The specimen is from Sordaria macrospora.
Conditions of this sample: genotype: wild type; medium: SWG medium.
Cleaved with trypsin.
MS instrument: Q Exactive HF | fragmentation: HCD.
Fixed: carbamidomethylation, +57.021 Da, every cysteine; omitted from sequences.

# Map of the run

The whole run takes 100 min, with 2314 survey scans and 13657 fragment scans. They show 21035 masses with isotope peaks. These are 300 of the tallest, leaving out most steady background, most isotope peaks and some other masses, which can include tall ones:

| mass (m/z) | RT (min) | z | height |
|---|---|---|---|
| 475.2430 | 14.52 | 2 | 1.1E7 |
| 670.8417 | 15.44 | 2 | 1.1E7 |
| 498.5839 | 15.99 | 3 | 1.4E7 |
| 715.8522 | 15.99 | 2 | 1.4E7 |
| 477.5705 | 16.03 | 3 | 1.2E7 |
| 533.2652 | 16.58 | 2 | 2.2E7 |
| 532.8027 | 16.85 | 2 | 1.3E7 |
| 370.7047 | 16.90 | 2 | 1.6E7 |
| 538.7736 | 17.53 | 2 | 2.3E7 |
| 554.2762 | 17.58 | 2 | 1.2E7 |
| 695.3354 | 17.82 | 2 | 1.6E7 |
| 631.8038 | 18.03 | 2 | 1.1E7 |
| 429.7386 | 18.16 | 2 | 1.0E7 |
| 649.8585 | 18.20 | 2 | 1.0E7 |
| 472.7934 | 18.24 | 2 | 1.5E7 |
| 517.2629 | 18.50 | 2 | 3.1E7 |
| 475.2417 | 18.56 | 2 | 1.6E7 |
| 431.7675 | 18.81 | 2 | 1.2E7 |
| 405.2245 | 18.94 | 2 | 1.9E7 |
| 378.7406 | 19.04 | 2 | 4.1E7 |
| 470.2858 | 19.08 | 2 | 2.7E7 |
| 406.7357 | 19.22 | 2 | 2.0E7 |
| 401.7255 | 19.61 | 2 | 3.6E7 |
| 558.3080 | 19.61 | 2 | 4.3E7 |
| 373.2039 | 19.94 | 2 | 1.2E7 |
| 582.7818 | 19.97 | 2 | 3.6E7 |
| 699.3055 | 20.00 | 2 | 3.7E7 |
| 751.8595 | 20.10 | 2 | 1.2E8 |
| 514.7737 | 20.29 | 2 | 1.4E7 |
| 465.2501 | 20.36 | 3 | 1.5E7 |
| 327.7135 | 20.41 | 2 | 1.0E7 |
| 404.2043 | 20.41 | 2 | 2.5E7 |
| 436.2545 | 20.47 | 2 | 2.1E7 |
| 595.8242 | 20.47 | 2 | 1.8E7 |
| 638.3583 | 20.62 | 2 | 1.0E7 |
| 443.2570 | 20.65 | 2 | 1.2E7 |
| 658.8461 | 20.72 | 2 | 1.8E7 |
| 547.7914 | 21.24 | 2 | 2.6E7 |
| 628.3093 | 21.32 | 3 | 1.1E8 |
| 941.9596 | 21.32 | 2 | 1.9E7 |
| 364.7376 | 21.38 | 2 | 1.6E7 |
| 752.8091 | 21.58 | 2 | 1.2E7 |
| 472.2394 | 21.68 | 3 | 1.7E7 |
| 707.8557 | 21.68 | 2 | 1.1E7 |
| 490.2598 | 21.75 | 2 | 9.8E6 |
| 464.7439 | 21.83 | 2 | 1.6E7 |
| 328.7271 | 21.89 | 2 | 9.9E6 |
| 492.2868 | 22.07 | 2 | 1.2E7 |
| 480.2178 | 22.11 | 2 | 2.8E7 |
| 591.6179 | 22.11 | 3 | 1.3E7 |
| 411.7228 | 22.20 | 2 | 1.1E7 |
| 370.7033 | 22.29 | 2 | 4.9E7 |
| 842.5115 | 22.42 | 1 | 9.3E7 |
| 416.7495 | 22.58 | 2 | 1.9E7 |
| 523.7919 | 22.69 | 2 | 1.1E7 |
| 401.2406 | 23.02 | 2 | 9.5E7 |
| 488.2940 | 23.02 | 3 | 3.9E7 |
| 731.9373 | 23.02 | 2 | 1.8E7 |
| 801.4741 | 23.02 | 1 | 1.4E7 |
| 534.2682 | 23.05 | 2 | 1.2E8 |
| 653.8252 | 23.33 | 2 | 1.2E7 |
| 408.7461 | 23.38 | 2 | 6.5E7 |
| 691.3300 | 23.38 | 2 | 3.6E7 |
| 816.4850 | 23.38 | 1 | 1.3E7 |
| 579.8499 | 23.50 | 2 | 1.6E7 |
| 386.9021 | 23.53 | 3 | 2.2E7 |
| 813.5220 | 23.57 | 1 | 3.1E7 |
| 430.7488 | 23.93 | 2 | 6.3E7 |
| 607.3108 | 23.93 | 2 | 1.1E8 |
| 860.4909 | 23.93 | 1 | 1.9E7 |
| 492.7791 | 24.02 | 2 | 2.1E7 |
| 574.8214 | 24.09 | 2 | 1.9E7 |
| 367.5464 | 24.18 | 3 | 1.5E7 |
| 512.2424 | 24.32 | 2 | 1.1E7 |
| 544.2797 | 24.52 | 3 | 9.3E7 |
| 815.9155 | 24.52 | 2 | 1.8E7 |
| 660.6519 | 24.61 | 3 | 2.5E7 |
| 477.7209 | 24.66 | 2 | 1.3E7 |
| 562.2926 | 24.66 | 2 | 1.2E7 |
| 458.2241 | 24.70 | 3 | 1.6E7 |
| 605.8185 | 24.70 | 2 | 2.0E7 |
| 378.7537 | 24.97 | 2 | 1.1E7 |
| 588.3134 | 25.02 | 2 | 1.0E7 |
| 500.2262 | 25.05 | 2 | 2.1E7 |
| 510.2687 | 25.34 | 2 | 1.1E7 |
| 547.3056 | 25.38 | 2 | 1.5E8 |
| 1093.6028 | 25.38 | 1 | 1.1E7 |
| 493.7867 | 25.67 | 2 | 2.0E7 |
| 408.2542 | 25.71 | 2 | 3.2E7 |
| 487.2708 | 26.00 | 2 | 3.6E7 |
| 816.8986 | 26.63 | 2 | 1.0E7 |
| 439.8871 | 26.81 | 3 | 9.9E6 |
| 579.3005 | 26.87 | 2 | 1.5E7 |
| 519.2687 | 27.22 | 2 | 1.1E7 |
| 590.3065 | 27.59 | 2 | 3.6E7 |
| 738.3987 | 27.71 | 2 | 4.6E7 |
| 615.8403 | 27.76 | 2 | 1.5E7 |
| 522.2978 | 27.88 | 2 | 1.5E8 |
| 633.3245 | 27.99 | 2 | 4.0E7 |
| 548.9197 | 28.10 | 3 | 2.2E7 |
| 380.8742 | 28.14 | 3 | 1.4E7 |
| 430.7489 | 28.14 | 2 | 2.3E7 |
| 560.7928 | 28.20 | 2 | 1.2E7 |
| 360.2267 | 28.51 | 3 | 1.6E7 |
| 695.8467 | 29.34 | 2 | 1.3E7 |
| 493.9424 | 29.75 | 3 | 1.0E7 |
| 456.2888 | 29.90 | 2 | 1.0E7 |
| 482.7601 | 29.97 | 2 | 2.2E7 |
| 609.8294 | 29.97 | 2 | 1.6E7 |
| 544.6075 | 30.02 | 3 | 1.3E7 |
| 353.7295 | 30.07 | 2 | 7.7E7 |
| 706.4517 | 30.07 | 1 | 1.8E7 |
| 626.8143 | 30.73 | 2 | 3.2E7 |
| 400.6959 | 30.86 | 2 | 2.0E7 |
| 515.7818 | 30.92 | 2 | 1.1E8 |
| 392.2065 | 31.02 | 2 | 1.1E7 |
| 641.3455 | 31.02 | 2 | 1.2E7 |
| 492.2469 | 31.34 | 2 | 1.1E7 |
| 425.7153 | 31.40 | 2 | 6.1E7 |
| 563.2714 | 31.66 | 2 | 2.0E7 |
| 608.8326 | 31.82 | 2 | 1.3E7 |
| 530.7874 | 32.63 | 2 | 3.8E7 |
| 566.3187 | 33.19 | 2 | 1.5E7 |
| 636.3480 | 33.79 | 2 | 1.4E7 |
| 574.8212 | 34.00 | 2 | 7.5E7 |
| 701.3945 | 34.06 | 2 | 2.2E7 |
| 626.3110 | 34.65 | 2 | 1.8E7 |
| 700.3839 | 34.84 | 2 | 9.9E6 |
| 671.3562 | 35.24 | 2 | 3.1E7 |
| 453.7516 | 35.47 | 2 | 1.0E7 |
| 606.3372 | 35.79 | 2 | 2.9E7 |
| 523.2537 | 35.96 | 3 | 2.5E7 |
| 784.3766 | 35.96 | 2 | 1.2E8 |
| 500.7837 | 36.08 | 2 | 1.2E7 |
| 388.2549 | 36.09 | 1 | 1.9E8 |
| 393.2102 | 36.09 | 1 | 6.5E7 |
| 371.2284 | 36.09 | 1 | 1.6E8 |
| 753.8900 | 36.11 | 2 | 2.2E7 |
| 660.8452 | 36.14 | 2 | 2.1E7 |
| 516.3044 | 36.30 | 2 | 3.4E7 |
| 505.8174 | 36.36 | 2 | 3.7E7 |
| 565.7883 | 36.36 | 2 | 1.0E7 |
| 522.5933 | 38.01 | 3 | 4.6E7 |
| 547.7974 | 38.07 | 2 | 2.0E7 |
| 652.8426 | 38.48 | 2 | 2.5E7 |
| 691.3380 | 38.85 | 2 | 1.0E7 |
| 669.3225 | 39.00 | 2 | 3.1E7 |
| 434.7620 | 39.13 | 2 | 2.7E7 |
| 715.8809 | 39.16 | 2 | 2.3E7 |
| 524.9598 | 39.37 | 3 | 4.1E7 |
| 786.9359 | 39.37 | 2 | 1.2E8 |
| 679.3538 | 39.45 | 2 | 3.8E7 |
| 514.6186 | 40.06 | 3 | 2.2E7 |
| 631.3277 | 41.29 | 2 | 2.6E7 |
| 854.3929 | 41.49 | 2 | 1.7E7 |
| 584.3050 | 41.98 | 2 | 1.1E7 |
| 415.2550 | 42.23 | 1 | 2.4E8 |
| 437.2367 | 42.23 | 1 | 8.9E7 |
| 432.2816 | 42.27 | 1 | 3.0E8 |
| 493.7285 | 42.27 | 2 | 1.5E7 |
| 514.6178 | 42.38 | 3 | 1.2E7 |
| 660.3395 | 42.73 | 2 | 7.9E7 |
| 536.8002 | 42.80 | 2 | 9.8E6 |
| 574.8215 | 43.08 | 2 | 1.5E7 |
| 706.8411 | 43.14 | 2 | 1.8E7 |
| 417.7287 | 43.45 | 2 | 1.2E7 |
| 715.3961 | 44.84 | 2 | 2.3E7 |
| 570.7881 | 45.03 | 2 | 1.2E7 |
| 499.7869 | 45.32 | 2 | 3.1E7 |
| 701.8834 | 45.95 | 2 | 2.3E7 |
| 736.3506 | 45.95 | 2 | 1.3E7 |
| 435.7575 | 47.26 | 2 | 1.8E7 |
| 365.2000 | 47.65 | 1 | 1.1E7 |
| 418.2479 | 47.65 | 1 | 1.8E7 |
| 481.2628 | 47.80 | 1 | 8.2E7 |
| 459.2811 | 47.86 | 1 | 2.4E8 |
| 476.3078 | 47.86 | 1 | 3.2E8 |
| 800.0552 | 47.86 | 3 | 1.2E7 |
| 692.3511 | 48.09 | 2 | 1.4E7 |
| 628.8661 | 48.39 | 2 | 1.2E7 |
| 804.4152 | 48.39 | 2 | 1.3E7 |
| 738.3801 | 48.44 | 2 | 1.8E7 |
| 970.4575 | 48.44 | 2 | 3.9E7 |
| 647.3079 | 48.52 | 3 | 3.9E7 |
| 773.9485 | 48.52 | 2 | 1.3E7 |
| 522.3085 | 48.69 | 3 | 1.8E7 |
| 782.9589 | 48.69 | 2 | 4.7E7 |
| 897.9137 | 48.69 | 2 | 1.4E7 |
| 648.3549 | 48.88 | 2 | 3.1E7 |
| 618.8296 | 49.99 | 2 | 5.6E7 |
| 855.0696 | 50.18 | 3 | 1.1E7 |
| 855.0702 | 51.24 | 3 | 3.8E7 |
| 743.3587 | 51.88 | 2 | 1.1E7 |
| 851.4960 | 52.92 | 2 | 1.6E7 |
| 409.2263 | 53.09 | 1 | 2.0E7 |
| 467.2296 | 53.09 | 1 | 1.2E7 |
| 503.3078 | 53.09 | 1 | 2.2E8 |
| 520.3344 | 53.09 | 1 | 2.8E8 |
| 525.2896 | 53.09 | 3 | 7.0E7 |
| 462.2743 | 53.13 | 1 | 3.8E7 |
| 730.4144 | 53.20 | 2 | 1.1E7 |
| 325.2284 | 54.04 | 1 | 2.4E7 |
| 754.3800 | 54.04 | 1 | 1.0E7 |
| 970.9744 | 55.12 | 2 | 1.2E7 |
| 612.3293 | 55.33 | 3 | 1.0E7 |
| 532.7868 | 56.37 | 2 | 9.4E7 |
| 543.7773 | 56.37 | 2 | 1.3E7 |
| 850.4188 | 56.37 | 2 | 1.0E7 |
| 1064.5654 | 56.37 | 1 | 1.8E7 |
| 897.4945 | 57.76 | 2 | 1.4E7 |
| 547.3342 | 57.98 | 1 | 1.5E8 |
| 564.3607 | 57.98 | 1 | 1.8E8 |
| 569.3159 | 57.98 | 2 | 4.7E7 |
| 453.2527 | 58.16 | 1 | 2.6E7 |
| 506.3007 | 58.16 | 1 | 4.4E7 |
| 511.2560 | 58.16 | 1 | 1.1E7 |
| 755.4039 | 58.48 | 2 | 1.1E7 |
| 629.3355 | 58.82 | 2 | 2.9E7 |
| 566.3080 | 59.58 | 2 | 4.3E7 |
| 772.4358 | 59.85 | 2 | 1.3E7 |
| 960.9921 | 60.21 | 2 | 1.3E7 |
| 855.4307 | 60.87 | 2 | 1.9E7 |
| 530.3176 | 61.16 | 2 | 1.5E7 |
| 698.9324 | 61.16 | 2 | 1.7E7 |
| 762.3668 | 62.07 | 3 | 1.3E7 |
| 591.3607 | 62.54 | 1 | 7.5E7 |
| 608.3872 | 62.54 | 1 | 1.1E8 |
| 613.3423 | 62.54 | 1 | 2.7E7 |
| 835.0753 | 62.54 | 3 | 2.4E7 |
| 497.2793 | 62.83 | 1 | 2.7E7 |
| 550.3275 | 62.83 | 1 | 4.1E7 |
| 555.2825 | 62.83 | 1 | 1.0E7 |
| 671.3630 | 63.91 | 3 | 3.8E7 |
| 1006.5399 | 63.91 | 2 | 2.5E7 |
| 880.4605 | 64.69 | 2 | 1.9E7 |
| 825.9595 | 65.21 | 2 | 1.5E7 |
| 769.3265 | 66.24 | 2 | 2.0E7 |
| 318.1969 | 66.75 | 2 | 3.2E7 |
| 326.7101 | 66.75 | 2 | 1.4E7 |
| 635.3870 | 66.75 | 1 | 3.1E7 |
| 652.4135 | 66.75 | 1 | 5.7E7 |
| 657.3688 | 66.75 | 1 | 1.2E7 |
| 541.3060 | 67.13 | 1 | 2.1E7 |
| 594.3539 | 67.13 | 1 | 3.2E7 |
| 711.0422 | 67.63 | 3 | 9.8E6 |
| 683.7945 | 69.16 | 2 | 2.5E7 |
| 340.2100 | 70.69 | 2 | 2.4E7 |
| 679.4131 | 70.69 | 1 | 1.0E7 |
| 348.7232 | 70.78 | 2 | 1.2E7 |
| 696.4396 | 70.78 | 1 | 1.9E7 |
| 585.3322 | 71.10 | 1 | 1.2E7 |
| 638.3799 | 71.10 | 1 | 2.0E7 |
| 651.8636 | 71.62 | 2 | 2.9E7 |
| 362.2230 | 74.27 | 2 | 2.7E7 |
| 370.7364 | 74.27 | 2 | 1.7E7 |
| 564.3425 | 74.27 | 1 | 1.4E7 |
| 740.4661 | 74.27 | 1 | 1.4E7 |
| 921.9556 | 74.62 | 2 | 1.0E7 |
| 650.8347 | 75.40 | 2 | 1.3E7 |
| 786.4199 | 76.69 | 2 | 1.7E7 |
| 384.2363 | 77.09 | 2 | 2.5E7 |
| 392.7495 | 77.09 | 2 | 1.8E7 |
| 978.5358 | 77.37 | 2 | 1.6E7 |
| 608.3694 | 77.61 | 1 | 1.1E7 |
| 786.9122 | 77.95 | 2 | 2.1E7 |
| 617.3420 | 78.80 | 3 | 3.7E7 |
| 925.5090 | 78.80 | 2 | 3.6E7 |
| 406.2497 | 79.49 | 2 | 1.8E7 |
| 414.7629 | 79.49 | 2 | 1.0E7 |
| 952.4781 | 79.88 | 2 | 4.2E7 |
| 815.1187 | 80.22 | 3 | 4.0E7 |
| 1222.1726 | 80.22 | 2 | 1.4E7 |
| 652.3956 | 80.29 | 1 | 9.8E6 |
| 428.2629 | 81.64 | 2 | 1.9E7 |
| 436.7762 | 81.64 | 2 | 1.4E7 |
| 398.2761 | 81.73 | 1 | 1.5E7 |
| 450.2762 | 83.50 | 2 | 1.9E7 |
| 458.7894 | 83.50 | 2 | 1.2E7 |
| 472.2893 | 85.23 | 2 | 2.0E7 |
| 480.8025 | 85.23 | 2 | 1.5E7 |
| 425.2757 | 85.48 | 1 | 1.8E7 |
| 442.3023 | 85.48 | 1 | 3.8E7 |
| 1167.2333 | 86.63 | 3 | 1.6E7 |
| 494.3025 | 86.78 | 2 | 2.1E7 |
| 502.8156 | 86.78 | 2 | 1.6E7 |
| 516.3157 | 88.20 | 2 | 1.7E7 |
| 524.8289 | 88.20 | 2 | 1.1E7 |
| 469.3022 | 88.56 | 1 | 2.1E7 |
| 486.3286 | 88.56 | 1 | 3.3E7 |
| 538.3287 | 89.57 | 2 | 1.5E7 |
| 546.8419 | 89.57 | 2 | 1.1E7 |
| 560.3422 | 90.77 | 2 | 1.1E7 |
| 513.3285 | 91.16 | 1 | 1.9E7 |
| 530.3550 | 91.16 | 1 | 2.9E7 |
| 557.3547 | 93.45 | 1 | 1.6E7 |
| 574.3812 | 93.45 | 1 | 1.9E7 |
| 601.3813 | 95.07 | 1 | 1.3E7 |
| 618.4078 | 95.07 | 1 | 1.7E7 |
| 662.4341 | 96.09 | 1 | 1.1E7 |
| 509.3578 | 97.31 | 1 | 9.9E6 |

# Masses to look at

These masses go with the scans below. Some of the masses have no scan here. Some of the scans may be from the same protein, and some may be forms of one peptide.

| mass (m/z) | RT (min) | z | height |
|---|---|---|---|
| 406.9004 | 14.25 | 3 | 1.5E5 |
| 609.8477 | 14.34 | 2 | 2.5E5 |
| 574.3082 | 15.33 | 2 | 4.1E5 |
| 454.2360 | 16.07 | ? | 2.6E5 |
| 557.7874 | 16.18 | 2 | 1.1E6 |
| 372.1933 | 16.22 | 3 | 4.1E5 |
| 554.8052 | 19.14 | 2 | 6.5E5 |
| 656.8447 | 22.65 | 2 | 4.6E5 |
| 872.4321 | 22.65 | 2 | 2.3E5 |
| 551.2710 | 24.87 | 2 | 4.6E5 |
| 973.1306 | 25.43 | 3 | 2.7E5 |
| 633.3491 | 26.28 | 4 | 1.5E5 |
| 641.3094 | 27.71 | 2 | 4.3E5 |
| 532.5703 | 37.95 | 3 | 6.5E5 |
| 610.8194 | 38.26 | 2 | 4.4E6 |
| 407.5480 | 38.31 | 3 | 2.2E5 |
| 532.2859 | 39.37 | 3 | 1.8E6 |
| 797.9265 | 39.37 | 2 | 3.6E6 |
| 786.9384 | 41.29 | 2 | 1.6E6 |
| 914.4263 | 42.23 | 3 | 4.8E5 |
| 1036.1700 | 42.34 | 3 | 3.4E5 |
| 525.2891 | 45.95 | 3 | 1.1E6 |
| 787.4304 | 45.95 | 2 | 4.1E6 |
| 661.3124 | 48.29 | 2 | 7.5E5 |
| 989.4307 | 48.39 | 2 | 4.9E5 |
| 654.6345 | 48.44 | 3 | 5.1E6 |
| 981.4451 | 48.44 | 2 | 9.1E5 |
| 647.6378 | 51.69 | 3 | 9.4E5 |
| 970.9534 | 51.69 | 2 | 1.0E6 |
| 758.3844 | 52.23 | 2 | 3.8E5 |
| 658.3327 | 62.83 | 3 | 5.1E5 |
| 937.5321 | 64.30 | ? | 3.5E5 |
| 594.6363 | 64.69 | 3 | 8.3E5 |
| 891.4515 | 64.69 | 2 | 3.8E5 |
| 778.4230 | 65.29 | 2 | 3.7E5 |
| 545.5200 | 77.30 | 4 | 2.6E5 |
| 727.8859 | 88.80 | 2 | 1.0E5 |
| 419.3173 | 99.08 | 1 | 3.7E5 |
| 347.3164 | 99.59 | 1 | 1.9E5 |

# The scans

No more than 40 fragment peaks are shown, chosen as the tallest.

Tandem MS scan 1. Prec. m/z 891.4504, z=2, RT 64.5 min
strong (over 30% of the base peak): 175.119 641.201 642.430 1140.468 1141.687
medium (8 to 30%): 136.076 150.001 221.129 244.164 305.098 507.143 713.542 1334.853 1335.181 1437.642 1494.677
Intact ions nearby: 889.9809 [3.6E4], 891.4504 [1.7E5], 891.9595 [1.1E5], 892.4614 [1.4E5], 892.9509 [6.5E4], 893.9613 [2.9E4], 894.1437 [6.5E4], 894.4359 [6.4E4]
Proposed sequence: SGETEDVTIADVVVGIR + a sodium ion in place of a proton (+21.982 Da) (site open), probability 40%
Source protein: Enolase (SMACR_00379, A0A8S8ZQ61), if the peptide is right
Fragment matches:
y1: 175.119
b6: 641.201
y6: 642.430
b11: 1140.468
y11: 1141.687
b15: 1494.677

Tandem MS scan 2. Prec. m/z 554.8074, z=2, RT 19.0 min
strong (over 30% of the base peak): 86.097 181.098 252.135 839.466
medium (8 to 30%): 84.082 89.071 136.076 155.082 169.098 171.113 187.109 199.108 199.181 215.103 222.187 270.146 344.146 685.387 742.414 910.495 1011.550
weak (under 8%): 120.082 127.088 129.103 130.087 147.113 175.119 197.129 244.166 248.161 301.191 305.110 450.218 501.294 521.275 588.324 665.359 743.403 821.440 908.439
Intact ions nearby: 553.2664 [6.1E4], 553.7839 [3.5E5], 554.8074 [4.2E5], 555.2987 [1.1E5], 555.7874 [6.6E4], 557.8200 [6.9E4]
Proposed sequence: PTAPGPSSLGPK, probability 99%
Source protein: Methyltransferase (SMACR_01942, A0A8S8ZGM6)
Fragment matches:
immonium K-NH3: 84.082
immonium L/I: 86.097
int PG-CO: 127.088
y1-H2O: 129.103
y1-NH3: 130.087
y1: 147.113
int PG: 155.082
int AP: 169.098
a2: 171.113
b2-H2O: 181.098
b2: 199.108
y2: 244.166
b3-H2O: 252.135
b3: 270.146
y3: 301.191
b6: 521.275
y7: 685.387
y8: 742.414
y9: 839.466
y10: 910.495
y11: 1011.550

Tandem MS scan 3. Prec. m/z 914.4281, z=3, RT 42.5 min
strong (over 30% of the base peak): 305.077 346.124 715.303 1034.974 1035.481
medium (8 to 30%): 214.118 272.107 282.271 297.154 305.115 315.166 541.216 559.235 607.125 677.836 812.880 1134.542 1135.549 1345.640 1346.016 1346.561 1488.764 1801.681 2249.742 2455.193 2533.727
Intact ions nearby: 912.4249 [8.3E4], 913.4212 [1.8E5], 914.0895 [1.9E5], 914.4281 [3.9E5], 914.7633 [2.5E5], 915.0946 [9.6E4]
Proposed sequence: GGVTEDLPAYNPGDYRPGEAYAQGSR via the M+1 peak, probability 60%
Source protein: Senescence domain-containing protein (SMACR_00747, A0A8S8ZV82), if the peptide is right
Fragment matches:
b3: 214.118
b4-H2O: 297.154
b4: 315.166
int TED: 346.124
b6: 559.235
y19++: 1034.974
y10: 1035.481

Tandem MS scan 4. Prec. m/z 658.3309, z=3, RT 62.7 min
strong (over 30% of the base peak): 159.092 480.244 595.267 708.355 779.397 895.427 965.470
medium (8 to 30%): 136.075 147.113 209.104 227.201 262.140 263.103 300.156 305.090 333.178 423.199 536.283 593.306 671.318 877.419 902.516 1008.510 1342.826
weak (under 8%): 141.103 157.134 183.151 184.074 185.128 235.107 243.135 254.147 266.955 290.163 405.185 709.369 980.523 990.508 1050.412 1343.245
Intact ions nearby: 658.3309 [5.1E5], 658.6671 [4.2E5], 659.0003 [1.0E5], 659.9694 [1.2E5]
Proposed sequence: HAVDIGTGSGLWAIDFADK, probability 99%
Source protein: Methyltransferase (SMACR_01942, A0A8S8ZGM6)
Fragment matches:
y1: 147.113
int AI-CO: 157.134
immonium W: 159.092
int AI: 185.128
b2: 209.104
int DF-CO: 235.107
y2: 262.140
int DF: 263.103
b3-H2O: 290.163
int AID: 300.156
y3: 333.178
b4-H2O: 405.185
b4: 423.199
y4: 480.244
b5: 536.283
b6: 593.306
y5: 595.267
y6: 708.355
y7: 779.397
b10-H2O: 877.419
b10: 895.427
y8: 965.470
a11: 980.523
b11-H2O: 990.508
b11: 1008.510

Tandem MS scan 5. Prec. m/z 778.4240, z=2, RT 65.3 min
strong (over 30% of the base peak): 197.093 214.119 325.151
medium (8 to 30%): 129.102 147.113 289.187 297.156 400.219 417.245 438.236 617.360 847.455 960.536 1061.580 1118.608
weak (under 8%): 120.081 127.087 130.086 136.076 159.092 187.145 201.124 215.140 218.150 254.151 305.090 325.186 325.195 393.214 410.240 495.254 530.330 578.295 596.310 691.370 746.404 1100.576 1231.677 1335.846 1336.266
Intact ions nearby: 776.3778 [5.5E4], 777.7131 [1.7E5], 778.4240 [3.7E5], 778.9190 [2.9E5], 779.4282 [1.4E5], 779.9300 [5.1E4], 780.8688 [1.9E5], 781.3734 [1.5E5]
Proposed sequence: VN[-17.0265]QIGTLTESIQAAK, probability 50%; alternatively VNQ[-17.0265]IGTLTESIQAAK, probability 25%
Same sequence; the site is what is uncertain.
Source protein: Enolase (SMACR_00379, A0A8S8ZQ61), if the peptide is right
Fragment matches, taking the likeliest candidate:
y1-H2O: 129.102
y1-NH3: 130.086
y1: 147.113
int TL-CO: 187.145
b2: 197.093
y2-NH3: 201.124
int TL: 215.140
y2: 218.150
y3: 289.187
a3: 297.156
b3: 325.151
y4-NH3: 400.219
a4: 410.240
y4: 417.245
b4: 438.236
b5: 495.254
y5: 530.330
b6-H2O: 578.295
b6: 596.310
y6: 617.360
b7-H2O: 691.370
y7: 746.404
y8: 847.455
y9: 960.536
y10: 1061.580
y11: 1118.608
y12: 1231.677

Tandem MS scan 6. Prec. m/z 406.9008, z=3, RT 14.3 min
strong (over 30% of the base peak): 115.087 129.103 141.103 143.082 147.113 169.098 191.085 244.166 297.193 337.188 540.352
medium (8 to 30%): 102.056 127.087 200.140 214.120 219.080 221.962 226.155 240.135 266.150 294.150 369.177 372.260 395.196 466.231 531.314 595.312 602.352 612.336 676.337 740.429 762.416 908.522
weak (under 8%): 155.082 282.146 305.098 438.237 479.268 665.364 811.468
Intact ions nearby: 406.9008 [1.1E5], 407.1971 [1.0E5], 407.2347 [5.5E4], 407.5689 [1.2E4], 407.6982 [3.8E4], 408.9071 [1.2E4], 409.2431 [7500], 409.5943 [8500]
Proposed sequence: AAAPPAAEPAKPK, probability 99%
Source protein: Uncharacterized protein (SMACR_01977, A0A8S8ZPR4)
Fragment matches:
immonium E: 102.056
a2: 115.087
y1-H2O: 129.103
b2: 143.082
y1: 147.113
b3: 214.120
y2-H2O: 226.155
int AAP: 240.135
y2: 244.166
int APP: 266.150
int PAK: 297.193
int AAPP: 337.188
int PAAE: 369.177
y3: 372.260
int PPAAE: 466.231
b6: 479.268
y5: 540.352
y7: 740.429
y8: 811.468
y9: 908.522

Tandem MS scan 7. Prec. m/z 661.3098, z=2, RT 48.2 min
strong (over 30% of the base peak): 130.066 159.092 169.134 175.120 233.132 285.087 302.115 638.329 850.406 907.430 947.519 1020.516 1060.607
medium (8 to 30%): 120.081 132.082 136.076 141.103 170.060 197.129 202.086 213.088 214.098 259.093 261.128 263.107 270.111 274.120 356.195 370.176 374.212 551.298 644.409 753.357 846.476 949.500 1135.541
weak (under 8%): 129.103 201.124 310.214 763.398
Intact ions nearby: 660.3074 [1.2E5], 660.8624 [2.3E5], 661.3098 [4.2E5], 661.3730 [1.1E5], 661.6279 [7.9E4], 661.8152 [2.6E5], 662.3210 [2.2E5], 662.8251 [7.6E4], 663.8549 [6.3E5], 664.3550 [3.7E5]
Proposed sequence: WDLGPDSGAFTR, probability 90%
Source protein: Senescence domain-containing protein (SMACR_00747, A0A8S8ZV82)
Fragment matches:
immonium F: 120.081
immonium W: 159.092
y1: 175.120
int PD: 213.088
int GPD: 270.111
a2: 274.120
b2: 302.115
y5: 551.298
y6: 638.329
y7: 753.357
y8: 850.406
y9: 907.430
y10: 1020.516
y11: 1135.541
Likely interfering peptide: M[+15.9949]ILTSDAATILR, charge 2, m/z 660.86; its peaks: b2 261.128, b3 374.212, y6 644.409, y8 846.476, y9 947.519, y10 1060.607

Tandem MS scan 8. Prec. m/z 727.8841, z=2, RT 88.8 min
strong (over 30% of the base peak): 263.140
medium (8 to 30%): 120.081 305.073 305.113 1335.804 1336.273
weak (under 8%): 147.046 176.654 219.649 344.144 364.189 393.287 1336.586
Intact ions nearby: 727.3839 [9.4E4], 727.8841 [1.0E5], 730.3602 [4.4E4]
Proposed sequence: no confident match

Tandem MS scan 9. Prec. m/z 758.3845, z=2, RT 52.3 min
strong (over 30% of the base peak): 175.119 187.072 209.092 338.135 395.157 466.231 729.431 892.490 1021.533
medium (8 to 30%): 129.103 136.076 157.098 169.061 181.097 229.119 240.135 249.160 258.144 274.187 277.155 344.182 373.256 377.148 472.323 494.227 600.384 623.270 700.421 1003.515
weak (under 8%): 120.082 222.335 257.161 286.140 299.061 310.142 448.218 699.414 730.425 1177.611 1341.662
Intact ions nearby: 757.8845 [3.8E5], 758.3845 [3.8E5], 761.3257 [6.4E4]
Proposed sequence: not identified

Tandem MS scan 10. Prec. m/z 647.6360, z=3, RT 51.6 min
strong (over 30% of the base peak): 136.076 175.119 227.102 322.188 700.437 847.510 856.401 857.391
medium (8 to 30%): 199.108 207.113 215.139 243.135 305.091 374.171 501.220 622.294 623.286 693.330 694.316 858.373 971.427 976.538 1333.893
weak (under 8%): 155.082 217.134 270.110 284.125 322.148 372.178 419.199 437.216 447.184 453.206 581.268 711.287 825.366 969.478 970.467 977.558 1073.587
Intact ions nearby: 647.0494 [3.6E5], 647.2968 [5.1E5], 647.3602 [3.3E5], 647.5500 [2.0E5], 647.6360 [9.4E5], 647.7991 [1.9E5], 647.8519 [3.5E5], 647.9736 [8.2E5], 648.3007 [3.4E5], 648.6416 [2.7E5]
Proposed sequence: IEEELGDNAIYAGEN[+0.9840]FR, probability 98%
Source protein: Enolase (SMACR_00379, A0A8S8ZQ61)
Fragment matches:
immonium Y: 136.076
y1: 175.119
a2: 215.139
b2: 243.135
y2: 322.188
b3: 372.178
y3: 437.216
b4: 501.220
y5: 623.286
y6: 694.316
y7: 857.391
y8: 970.467
b9: 971.427

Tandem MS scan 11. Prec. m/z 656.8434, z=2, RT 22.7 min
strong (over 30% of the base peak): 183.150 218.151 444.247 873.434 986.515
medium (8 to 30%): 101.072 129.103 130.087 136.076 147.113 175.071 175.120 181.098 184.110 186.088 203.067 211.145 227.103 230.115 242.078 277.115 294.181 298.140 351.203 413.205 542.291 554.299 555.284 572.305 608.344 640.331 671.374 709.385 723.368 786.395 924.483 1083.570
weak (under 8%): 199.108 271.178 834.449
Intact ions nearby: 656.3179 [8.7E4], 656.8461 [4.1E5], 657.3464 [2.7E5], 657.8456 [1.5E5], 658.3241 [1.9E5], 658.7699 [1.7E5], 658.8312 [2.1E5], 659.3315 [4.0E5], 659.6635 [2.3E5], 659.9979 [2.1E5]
Proposed sequence: AGTPLSDVQPEAK, probability 99%
Source protein: Methyltransferase (SMACR_01942, A0A8S8ZGM6)
Fragment matches:
a2: 101.072
y1-H2O: 129.103
y1-NH3: 130.087
y1: 147.113
int SD-CO: 175.071
int TP-H2O: 181.098
int PL-CO: 183.150
int TP: 199.108
int SD: 203.067
int PL: 211.145
y2: 218.151
int PE: 227.103
b3: 230.115
int PEA: 298.140
int PLSD: 413.205
y4: 444.247
y10++: 542.291
y5-H2O: 554.299
y5-NH3: 555.284
y5: 572.305
int PLSDVQ: 640.331
y6: 671.374
b8-H2O: 723.368
y7: 786.395
y8: 873.434
y9: 986.515
y10: 1083.570

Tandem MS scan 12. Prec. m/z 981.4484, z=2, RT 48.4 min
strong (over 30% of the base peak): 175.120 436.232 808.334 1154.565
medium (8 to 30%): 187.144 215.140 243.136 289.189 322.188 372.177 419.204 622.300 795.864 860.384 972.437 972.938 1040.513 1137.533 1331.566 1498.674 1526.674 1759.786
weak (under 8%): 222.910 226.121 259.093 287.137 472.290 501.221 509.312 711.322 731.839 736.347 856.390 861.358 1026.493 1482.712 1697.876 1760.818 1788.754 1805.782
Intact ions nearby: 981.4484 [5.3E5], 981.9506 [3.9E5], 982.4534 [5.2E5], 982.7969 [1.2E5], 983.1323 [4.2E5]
Compared with scan 10, this peptide measures about 21.00 Da heavier. The peaks in common include scan 10's b2, b3, b4, y1 and y2.
Proposed sequence: IEEELGDNAIYAGENFR and a sodium ion in place of a proton (+21.982 Da), position not fixed by the fragments, probability 90%
Source protein: Enolase (SMACR_00379, A0A8S8ZQ61)
Fragment matches:
y1: 175.120
a2: 215.140
b2: 243.136
int EE: 259.093
y2: 322.188
b3: 372.177
y3-NH3: 419.204
y3: 436.232
b4: 501.221
y5: 622.300
y14++: 795.864
b7: 808.334
y7: 856.390
y15++: 860.384
parent-H2O++: 972.437
parent-NH3++: 972.938
y9: 1040.513
y10-NH3: 1137.533
y10: 1154.565
y12-NH3: 1331.566
a14: 1498.674
b14: 1526.674

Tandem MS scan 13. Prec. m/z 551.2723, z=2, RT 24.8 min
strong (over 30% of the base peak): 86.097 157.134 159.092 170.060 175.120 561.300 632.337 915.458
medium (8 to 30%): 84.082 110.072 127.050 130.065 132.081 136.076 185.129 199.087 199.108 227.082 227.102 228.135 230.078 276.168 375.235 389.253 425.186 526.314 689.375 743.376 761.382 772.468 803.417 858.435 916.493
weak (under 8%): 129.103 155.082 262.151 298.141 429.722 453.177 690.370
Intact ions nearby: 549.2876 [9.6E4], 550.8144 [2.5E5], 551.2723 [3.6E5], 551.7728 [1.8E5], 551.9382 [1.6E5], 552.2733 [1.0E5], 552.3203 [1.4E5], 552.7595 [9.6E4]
Proposed sequence: WGPEAGEISR, probability 99%
Source protein: Senescence domain-containing protein (SMACR_00747, A0A8S8ZV82)
Fragment matches:
immonium L/I: 86.097
int GP: 155.082
immonium W: 159.092
y1: 175.120
int PE-CO: 199.108
int PE: 227.102
y2: 262.151
int PEA: 298.141
y3: 375.235
y8++: 429.722
y5: 561.300
y6: 632.337
y7-H2O: 743.376
y7: 761.382
y8: 858.435
y9: 915.458

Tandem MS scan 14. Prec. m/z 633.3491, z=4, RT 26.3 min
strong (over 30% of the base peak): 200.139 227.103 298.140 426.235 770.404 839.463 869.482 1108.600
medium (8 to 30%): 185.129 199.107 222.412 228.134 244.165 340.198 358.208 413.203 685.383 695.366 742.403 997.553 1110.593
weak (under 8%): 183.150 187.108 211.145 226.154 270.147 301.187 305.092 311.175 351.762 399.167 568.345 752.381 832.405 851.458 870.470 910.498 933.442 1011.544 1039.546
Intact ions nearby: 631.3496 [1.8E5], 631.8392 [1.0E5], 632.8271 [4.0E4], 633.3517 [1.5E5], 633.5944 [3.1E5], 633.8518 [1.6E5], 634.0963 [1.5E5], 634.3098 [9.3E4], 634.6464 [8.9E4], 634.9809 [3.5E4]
Compared with scan 2, the neutral mass is about 1421.77 Da heavier. Shared peaks include that scan's y2, y3, y7, y8, y9, y10 and y11.
Proposed sequence: KAGTPLSDVQPEAKPTAPGPSSLGPK, probability 99%
Source protein: Methyltransferase (SMACR_01942, A0A8S8ZGM6)
Fragment matches:
int PL-CO: 183.150
int TP: 199.107
b2: 200.139
int PL: 211.145
y2-H2O: 226.154
int PE: 227.103
b5++: 228.134
y2: 244.165
int PEA: 298.140
y3: 301.187
b4-H2O: 340.198
b4: 358.208
int PLSD: 413.203
b9-H2O++: 426.235
b6: 568.345
y7: 685.383
y8: 742.403
b8: 770.404
y9: 839.463
b9-H2O: 851.458
y10: 910.498
y11: 1011.544
y12: 1108.600

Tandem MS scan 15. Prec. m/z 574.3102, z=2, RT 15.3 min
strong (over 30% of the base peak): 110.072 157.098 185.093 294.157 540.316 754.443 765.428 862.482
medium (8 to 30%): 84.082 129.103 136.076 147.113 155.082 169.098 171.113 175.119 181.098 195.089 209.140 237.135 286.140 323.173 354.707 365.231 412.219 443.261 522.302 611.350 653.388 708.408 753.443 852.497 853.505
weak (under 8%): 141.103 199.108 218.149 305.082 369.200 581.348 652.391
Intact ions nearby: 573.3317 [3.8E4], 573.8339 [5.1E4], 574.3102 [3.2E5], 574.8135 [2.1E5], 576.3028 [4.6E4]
Proposed sequence: SPTPGPAPPQAK, probability 99%
Source protein: Methyltransferase (SMACR_01942, A0A8S8ZGM6)
Fragment matches:
immonium K-NH3: 84.082
y1-H2O: 129.103
int PA-CO: 141.103
y1: 147.113
int PG: 155.082
a2: 157.098
int PA: 169.098
int PT-CO: 171.113
int PT-H2O: 181.098
b2: 185.093
int PT: 199.108
y2: 218.149
b3: 286.140
int PPQ: 323.173
y7++: 354.707
y4: 443.261
y5: 540.316
y6: 611.350
y7: 708.408
y8: 765.428
y9: 862.482
Likely interfering peptide: VGHVTAVIGHR, charge 2, m/z 573.33; its peaks: y1 175.119, b3 294.157, y3 369.200, y6 652.391, y7 753.443

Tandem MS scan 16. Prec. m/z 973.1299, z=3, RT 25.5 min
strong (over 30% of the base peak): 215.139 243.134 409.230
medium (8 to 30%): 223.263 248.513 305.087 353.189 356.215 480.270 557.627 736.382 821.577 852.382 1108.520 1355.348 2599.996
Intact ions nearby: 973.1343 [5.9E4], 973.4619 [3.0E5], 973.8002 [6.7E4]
Proposed sequence: LEIAEENQQQQLEQQQEDQQAPHR, probability 90%
Source protein: tRNA N(3)-methylcytidine methyltransferase (SMACR_08355, A0A8S8ZM96)
Fragment matches:
a2: 215.139
b2: 243.134
b3: 356.215
y3: 409.230
y4: 480.270
y6: 736.382
y9: 1108.520

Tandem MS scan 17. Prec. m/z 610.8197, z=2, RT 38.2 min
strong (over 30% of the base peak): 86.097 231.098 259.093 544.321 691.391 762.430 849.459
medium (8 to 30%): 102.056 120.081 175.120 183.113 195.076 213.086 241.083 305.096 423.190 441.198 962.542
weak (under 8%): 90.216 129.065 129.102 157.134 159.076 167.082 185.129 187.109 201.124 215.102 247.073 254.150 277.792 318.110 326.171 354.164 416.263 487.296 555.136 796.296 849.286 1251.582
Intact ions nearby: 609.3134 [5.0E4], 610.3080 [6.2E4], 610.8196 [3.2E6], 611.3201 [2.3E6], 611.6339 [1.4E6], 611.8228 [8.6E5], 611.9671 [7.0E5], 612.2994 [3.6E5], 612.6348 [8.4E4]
Proposed sequence: EEISAFGAQLR, probability 99%
Source protein: Methyltransferase (SMACR_01942, A0A8S8ZGM6)
Fragment matches:
immonium L/I: 86.097
a1: 102.056
immonium F: 120.081
int GA: 129.065
int SA: 159.076
y1: 175.120
int IS-H2O: 183.113
int IS: 201.124
a2: 231.098
b2-H2O: 241.083
b2: 259.093
b3-H2O: 354.164
y3: 416.263
b4-H2O: 441.198
y4: 487.296
y5: 544.321
y6: 691.391
y7: 762.430
y8: 849.459
y9: 962.542

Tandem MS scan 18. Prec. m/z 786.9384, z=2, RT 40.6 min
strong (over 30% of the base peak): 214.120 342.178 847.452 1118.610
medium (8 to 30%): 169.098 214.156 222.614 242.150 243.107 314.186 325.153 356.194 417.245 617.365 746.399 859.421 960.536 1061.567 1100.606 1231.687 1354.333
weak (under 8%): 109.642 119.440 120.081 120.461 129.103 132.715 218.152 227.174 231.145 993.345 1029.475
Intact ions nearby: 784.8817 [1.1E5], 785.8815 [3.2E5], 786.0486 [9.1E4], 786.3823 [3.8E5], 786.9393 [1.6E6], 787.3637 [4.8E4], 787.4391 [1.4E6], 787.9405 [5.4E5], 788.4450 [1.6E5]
Proposed sequence: VNQIGTLTESIQAAK, probability 99%
Source protein: Enolase (SMACR_00379, A0A8S8ZQ61)
Fragment matches:
y1-H2O: 129.103
b2: 214.120
int QI-CO: 214.156
y2: 218.152
int QI: 242.150
int NQ: 243.107
a3: 314.186
b3-NH3: 325.153
b3: 342.178
int NQI: 356.194
y4: 417.245
y6: 617.365
y7: 746.399
y8: 847.452
y9: 960.536
y10: 1061.567
y11-H2O: 1100.606
y11: 1118.610
y12: 1231.687

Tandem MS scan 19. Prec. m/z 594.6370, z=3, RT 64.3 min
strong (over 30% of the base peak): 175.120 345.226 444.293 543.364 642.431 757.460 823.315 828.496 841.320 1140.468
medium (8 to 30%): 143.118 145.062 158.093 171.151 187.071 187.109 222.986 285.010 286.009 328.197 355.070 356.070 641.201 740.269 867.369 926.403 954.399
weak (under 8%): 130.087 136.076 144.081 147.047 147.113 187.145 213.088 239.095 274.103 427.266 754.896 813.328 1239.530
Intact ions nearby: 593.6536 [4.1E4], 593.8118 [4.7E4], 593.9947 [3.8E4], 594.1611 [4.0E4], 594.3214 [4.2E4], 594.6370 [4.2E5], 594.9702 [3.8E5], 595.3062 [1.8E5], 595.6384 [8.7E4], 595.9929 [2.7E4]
Proposed sequence: SGETEDVTIADVVVGIR with a sodium ion in place of a proton (+21.982 Da) (unlocalised), probability 90%
Source protein: Enolase (SMACR_00379, A0A8S8ZQ61)
Fragment matches:
b2: 145.062
y1-NH3: 158.093
y1: 175.120
int GE: 187.071
b3: 274.103
y3-NH3: 328.197
y3: 345.226
y4-NH3: 427.266
y4: 444.293
y5: 543.364
b6: 641.201
y6: 642.431
b7: 740.269
y14++: 754.896
y7: 757.460
a8: 813.328
b8-H2O: 823.315
y8: 828.496
b8: 841.320
a9: 926.403
b9: 954.399
b11: 1140.468
b12: 1239.530

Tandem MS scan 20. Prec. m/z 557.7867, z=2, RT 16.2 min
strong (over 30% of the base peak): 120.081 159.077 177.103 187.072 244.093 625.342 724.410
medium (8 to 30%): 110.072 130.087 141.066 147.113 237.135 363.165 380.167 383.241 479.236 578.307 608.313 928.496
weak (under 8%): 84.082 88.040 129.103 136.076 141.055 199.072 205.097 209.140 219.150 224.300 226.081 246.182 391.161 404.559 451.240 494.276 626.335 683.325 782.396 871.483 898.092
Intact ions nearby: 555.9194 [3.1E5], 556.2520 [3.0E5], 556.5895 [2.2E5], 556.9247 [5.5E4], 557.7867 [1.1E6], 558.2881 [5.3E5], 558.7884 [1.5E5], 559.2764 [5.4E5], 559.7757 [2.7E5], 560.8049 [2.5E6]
Proposed sequence: DAGFVNQHVK, probability 99%
Source protein: Methyltransferase (SMACR_01942, A0A8S8ZGM6)
Fragment matches:
immonium K-NH3: 84.082
a1: 88.040
immonium H: 110.072
immonium F: 120.081
y1-H2O: 129.103
y1-NH3: 130.087
y1: 147.113
a2: 159.077
int GF-CO: 177.103
b2: 187.072
int GF: 205.097
int HV-CO: 209.140
b3-H2O: 226.081
int HV: 237.135
b3: 244.093
y2: 246.182
a4: 363.165
int NQH: 380.167
y3: 383.241
b4: 391.161
int VNQH: 479.236
y4-NH3: 494.276
y5-NH3: 608.313
y5: 625.342
y6: 724.410
y7: 871.483
y8: 928.496

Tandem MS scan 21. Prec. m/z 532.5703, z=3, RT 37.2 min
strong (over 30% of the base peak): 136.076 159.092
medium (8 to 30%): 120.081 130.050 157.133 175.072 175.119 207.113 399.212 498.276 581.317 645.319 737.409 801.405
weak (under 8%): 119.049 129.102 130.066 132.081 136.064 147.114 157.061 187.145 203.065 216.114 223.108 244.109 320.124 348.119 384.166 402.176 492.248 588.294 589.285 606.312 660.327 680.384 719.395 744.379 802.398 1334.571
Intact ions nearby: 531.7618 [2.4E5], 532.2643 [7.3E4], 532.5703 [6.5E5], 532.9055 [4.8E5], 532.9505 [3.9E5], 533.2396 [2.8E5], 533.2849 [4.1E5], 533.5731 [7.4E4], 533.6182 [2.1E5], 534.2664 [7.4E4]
Proposed sequence: DSYADGWGVM[+15.9949]VSHR, probability 99%
Source protein: Enolase (SMACR_00379, A0A8S8ZQ61)
Fragment matches:
immonium Y: 136.076
immonium W: 159.092
a2: 175.072
y1: 175.119
b2: 203.065
int GW-CO: 216.114
int GW: 244.109
b3-H2O: 348.119
y3: 399.212
y4: 498.276
y5-CH4SO: 581.317
y5: 645.319
y6-CH4SO: 680.384
y7-CH4SO: 737.409
y6: 744.379
y7: 801.405

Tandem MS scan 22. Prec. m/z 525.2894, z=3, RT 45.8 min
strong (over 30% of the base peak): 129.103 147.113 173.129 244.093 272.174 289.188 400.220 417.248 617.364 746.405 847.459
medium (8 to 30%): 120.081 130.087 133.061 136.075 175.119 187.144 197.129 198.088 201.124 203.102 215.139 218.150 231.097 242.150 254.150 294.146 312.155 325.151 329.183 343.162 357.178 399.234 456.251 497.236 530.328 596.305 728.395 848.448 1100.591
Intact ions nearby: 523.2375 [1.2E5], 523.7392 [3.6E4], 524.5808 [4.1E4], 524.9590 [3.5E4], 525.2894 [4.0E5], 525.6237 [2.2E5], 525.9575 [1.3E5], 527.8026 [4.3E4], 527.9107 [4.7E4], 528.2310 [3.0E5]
Compared with scan 18, this peptide measures about 0.98 Da heavier. Recurring here: scan 18's y2, y4, y6, y7 and y8. Moved by the same mass: scan 18's b3 to 343.162.
Proposed sequence: VN[+0.9840]QIGTLTESIQAAK, probability 95%
Source protein: Enolase (SMACR_00379, A0A8S8ZQ61)
Fragment matches:
y1-H2O: 129.103
y1-NH3: 130.087
y1: 147.113
int TL-CO: 187.144
int TL-H2O: 197.129
y2-NH3: 201.124
int TE-CO: 203.102
int TL: 215.139
y2: 218.150
int TE: 231.097
int QI: 242.150
int N[+0.9840]Q: 244.093
y3: 289.188
b3-H2O: 325.151
int SIQ: 329.183
b3: 343.162
int N[+0.9840]QI: 357.178
y4-H2O: 399.234
y4-NH3: 400.220
y4: 417.248
b4: 456.251
y5: 530.328
b6-H2O: 596.305
y6: 617.364
y7-H2O: 728.395
y7: 746.405
y8: 847.459
y11-H2O: 1100.591

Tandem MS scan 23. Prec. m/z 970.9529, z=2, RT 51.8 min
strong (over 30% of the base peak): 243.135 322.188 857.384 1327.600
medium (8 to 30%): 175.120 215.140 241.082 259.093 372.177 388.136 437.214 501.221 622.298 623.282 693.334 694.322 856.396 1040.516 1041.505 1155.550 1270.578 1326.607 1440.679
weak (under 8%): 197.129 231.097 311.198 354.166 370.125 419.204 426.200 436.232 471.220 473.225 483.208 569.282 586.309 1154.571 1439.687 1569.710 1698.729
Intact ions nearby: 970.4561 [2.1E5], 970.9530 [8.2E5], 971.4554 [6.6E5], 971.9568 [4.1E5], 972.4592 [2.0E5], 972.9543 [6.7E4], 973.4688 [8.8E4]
Same neutral mass as scan 10, at another charge and at about the same time. Shared peaks include that scan's b3, b4, y1, y2, y3, y5, y6 and y7.
Proposed sequence: IEEELGDNAIYAGEN[+0.9840]FR, probability 85%; alternatively IEEELGDN[+0.9840]AIYAGENFR, probability 10%
Same sequence; the site is what is uncertain.
Source protein: Enolase (SMACR_00379, A0A8S8ZQ61)
Fragment matches, taking the likeliest candidate:
y1: 175.120
a2: 215.140
int EE-CO: 231.097
int EE-H2O: 241.082
b2: 243.135
int EE: 259.093
y2: 322.188
b3-H2O: 354.166
int EEE-H2O: 370.125
b3: 372.177
int EEE: 388.136
y3-H2O: 419.204
y3: 437.214
a4: 473.225
b4-H2O: 483.208
b4: 501.221
y5: 623.282
y6: 694.322
y7: 857.384
y9: 1041.505
y10: 1155.550
y11: 1270.578
y12: 1327.600
y13: 1440.679
y14: 1569.710

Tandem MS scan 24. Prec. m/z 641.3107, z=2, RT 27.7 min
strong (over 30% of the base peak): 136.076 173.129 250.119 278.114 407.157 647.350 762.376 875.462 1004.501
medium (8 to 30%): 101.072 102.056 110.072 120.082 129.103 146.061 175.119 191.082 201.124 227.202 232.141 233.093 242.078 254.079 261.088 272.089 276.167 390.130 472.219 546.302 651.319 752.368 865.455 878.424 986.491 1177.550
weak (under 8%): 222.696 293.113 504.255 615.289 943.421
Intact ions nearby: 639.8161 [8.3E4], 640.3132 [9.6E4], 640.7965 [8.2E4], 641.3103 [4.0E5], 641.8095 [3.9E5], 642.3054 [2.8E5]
Proposed sequence: NYEIDTNSIGR, probability 99%
Source protein: Hydroxymethylglutaryl-CoA synthase (SMACR_06340, A0A8S8ZYV6)
Fragment matches:
immonium E: 102.056
immonium Y: 136.076
int SI-CO: 173.129
y1: 175.119
int SI: 201.124
y2: 232.141
a2: 250.119
b2-NH3: 261.088
b2: 278.114
int YE: 293.113
b3-NH3: 390.130
b3: 407.157
y5: 546.302
y6: 647.350
y7: 762.376
y8: 875.462
y9-H2O: 986.491
y9: 1004.501

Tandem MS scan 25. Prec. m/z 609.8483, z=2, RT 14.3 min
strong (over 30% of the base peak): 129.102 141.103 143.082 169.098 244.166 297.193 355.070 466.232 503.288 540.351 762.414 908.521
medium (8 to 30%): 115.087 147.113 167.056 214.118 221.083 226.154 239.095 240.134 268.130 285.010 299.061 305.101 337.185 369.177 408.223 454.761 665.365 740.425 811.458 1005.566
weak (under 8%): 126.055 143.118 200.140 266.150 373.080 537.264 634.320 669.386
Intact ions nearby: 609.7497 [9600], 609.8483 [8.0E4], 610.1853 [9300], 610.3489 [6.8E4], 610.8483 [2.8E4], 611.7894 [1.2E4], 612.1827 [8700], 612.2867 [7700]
The same neutral mass as scan 6, at another charge and at about the same time. Recurring here: scan 6's b2, b3, y1, y2, y5, y7, y8 and y9.
Proposed sequence: AAAPPAAEPAKPK, probability 99%
Source protein: Uncharacterized protein (SMACR_01977, A0A8S8ZPR4)
Fragment matches:
a2: 115.087
y1-H2O: 129.102
int AP-CO: 141.103
b2: 143.082
y1: 147.113
int AP: 169.098
int AK: 200.140
b3: 214.118
y2-H2O: 226.154
int AAP: 240.134
y2: 244.166
int APP: 266.150
int PAK: 297.193
int AAPP: 337.185
int PAAE: 369.177
b5: 408.223
y9++: 454.761
int PPAAE: 466.232
y10++: 503.288
int PAAEPA: 537.264
y5: 540.351
y6: 669.386
y7: 740.425
y8: 811.458
y9: 908.521
y10: 1005.566

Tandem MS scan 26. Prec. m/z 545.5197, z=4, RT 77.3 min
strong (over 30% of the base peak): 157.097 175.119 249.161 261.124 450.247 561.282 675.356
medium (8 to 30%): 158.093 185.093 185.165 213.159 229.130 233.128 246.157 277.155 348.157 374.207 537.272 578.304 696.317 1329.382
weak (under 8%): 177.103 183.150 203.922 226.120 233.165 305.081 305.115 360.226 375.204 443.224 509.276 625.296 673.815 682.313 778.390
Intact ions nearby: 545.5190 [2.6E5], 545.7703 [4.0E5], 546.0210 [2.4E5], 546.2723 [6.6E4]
Proposed sequence: no confident match

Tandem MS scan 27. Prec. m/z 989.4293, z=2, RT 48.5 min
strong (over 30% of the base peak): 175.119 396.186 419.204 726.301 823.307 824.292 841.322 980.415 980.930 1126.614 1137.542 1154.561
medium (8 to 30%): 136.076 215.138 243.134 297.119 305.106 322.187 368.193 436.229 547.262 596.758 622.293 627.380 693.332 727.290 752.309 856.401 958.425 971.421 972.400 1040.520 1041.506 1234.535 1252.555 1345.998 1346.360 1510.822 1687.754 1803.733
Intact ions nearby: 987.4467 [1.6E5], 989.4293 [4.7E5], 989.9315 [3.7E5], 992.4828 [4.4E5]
Relative to scan 12, the neutral mass is about 15.96 Da heavier. Shared peaks include scan 12's b2, y1, y2, y3, y5, y7, y9 and y10. Shifted by that mass: that scan's b7 to 824.292.
Proposed sequence: IEEELGDNAIYAGENFR, carrying a calcium ion in place of two protons (+37.947 Da) at an undetermined site, probability 90%
Source protein: Enolase (SMACR_00379, A0A8S8ZQ61)
Fragment matches:
immonium Y: 136.076
y1: 175.119
a2: 215.138
b2: 243.134
y2: 322.187
y3-NH3: 419.204
y3: 436.229
y4-H2O: 547.262
y5: 622.293
y6: 693.332
b7: 824.292
y7: 856.401
parent-H2O++: 980.415
parent-NH3++: 980.930
y9: 1040.520
y10-NH3: 1137.542
y10: 1154.561
y11-NH3: 1252.555
b16: 1803.733

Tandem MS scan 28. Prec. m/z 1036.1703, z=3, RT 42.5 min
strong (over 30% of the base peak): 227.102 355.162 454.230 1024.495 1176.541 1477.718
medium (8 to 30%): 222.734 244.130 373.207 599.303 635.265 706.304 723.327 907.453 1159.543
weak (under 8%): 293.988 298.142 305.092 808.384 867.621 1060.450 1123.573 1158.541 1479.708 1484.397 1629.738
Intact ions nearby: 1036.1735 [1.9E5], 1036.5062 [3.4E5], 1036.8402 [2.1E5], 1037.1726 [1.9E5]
Proposed sequence: QPEPEAAPEQVPEQVPEQVPEQAPEPEK, probability 90%
Source protein: Uncharacterized protein (SMACR_01977, A0A8S8ZPR4)
Fragment matches:
int PE: 227.102
int PEA: 298.142
b3: 355.162
y3: 373.207
int PEQV: 454.230
y5: 599.303
b6-NH3: 635.265
b7-NH3: 706.304
b7: 723.327
y9: 1024.495
b10-NH3: 1060.450
y10: 1123.573
b11-H2O: 1158.541
b11-NH3: 1159.543
b11: 1176.541
y13: 1477.718

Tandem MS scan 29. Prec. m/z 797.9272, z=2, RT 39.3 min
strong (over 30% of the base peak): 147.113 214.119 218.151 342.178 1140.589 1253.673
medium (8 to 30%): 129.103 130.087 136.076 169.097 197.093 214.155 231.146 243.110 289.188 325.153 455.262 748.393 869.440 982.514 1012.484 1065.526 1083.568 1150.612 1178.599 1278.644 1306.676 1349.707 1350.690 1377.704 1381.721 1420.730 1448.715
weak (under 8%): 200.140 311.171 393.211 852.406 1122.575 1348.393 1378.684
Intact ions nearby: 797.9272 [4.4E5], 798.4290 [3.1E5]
Against scan 18, the neutral mass is about 21.98 Da heavier. Shared peaks include that scan's b2, b3 and y2. Shifted by that mass: that scan's y8 to 869.440, y9 to 982.514, y10 to 1083.568, y11 to 1140.589, y12 to 1253.673.
Proposed sequence: VNQIGTLTESIQAAK with a sodium ion in place of a proton (+21.982 Da) (unlocalised), probability 90%
Source protein: Enolase (SMACR_00379, A0A8S8ZQ61)
Fragment matches:
y1-H2O: 129.103
y1-NH3: 130.087
y1: 147.113
b2-NH3: 197.093
y2-H2O: 200.140
b2: 214.119
y2: 218.151
int NQ: 243.110
y3: 289.188
b3-NH3: 325.153
b3: 342.178
b4: 455.262
y14++: 748.393
y8-NH3: 852.406
y8: 869.440
y9: 982.514
b10: 1065.526
y10: 1083.568
y11-H2O: 1122.575
y11: 1140.589
a11: 1150.612
b11: 1178.599
y12: 1253.673
b12: 1306.676
a13: 1349.707
b13: 1377.704
y13: 1381.721

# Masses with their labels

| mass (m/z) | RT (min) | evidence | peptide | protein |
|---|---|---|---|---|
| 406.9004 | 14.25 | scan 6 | AAAPPAAEPAKPK | Uncharacterized protein (A0A8S8ZPR4) |
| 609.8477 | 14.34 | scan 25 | AAAPPAAEPAKPK | Uncharacterized protein (A0A8S8ZPR4) |
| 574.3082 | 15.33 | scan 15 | SPTPGPAPPQAK | Methyltransferase (A0A8S8ZGM6) |
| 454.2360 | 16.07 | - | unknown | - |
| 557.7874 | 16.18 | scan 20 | DAGFVNQHVK | Methyltransferase (A0A8S8ZGM6) |
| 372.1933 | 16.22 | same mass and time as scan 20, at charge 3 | DAGFVNQHVK | Methyltransferase (A0A8S8ZGM6) |
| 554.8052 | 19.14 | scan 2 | PTAPGPSSLGPK | Methyltransferase (A0A8S8ZGM6) |
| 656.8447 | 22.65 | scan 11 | AGTPLSDVQPEAK | Methyltransferase (A0A8S8ZGM6) |
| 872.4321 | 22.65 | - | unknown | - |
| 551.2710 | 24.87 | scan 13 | WGPEAGEISR | Senescence domain-containing protein (A0A8S8ZV82) |
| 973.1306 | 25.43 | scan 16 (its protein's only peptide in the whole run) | LEIAEENQQQQLEQQQEDQQAPHR | tRNA N(3)-methylcytidine methyltransferase (A0A8S8ZM96) (rests on one peptide) |
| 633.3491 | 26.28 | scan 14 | KAGTPLSDVQPEAKPTAPGPSSLGPK | Methyltransferase (A0A8S8ZGM6) |
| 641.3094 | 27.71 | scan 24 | NYEIDTNSIGR | Hydroxymethylglutaryl-CoA synthase (A0A8S8ZYV6) |
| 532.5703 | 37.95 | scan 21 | DSYADGWGVM[+15.9949]VSHR | Enolase (A0A8S8ZQ61) |
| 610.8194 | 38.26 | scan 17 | EEISAFGAQLR | Methyltransferase (A0A8S8ZGM6) |
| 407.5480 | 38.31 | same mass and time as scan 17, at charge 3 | EEISAFGAQLR | Methyltransferase (A0A8S8ZGM6) |
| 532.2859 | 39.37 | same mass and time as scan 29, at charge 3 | VNQIGTLTESIQAAK with a sodium ion in place of a proton (+21.982 Da) (unlocalised) | Enolase (A0A8S8ZQ61) |
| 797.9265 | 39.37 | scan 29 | VNQIGTLTESIQAAK with a sodium ion in place of a proton (+21.982 Da); the site is not settled | Enolase (A0A8S8ZQ61) |
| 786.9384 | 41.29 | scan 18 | VNQIGTLTESIQAAK | Enolase (A0A8S8ZQ61) |
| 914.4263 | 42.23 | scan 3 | GGVTEDLPAYNPGDYRPGEAYAQGSR via the M+1 peak (uncertain) | Senescence domain-containing protein (A0A8S8ZV82), if the peptide is right |
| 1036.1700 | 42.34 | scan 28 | QPEPEAAPEQVPEQVPEQVPEQAPEPEK | Uncharacterized protein (A0A8S8ZPR4) |
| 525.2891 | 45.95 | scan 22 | VN[+0.9840]QIGTLTESIQAAK | Enolase (A0A8S8ZQ61) |
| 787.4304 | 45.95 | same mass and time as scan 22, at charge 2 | VN[+0.9840]QIGTLTESIQAAK | Enolase (A0A8S8ZQ61) |
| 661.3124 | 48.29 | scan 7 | WDLGPDSGAFTR | Senescence domain-containing protein (A0A8S8ZV82) |
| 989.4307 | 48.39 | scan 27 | IEEELGDNAIYAGENFR with a calcium ion in place of two protons (+37.947 Da) (unlocalised) | Enolase (A0A8S8ZQ61) |
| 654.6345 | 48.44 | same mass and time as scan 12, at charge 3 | IEEELGDNAIYAGENFR plus a sodium ion in place of a proton (+21.982 Da), site not determined | Enolase (A0A8S8ZQ61) |
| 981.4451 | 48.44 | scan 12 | IEEELGDNAIYAGENFR plus a sodium ion in place of a proton (+21.982 Da), site not determined | Enolase (A0A8S8ZQ61) |
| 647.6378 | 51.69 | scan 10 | IEEELGDNAIYAGEN[+0.9840]FR | Enolase (A0A8S8ZQ61) |
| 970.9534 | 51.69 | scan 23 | IEEELGDNAIYAGEN[+0.9840]FR (site uncertain) | Enolase (A0A8S8ZQ61) |
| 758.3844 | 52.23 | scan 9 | unknown | - |
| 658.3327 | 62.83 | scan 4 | HAVDIGTGSGLWAIDFADK | Methyltransferase (A0A8S8ZGM6) |
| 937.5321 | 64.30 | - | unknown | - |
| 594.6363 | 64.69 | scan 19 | SGETEDVTIADVVVGIR and a sodium ion in place of a proton (+21.982 Da), position not fixed by the fragments | Enolase (A0A8S8ZQ61) |
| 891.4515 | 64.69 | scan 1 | SGETEDVTIADVVVGIR + a sodium ion in place of a proton (+21.982 Da) (site open) (only a guess) | Enolase (A0A8S8ZQ61), if the peptide is right |
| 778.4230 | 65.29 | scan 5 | VN[-17.0265]QIGTLTESIQAAK (uncertain) | Enolase (A0A8S8ZQ61), if the peptide is right |
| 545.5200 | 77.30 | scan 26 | unknown | - |
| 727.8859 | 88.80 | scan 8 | unknown | - |
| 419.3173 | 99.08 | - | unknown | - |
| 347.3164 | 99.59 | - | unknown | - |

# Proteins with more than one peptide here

- Scans 2, 4, 11, 14, 15, 17 and 20: 7 peptides of Methyltransferase (SMACR_01942, A0A8S8ZGM6). These scans cover residues 8-33, 36-47, 165-183, 310-319 and 366-376 of its 401 residues.
- Scans 6, 25 and 28: 2 peptides of Uncharacterized protein (SMACR_01977, A0A8S8ZPR4). These scans cover residues 246-273 and 304-316 of its 537 residues.
- Scans 7 and 13: 2 peptides of Senescence domain-containing protein (SMACR_00747, A0A8S8ZV82). These scans cover residues 96-107 and 416-425 of its 518 residues. Scan 3 may belong here too.
- Scans 10, 12, 18, 19, 21, 22, 23, 27 and 29: 4 peptides of Enolase (SMACR_00379, A0A8S8ZQ61). These scans cover residues 348-393 and 417-433 of its 438 residues. Scans 1 and 5 may belong here too.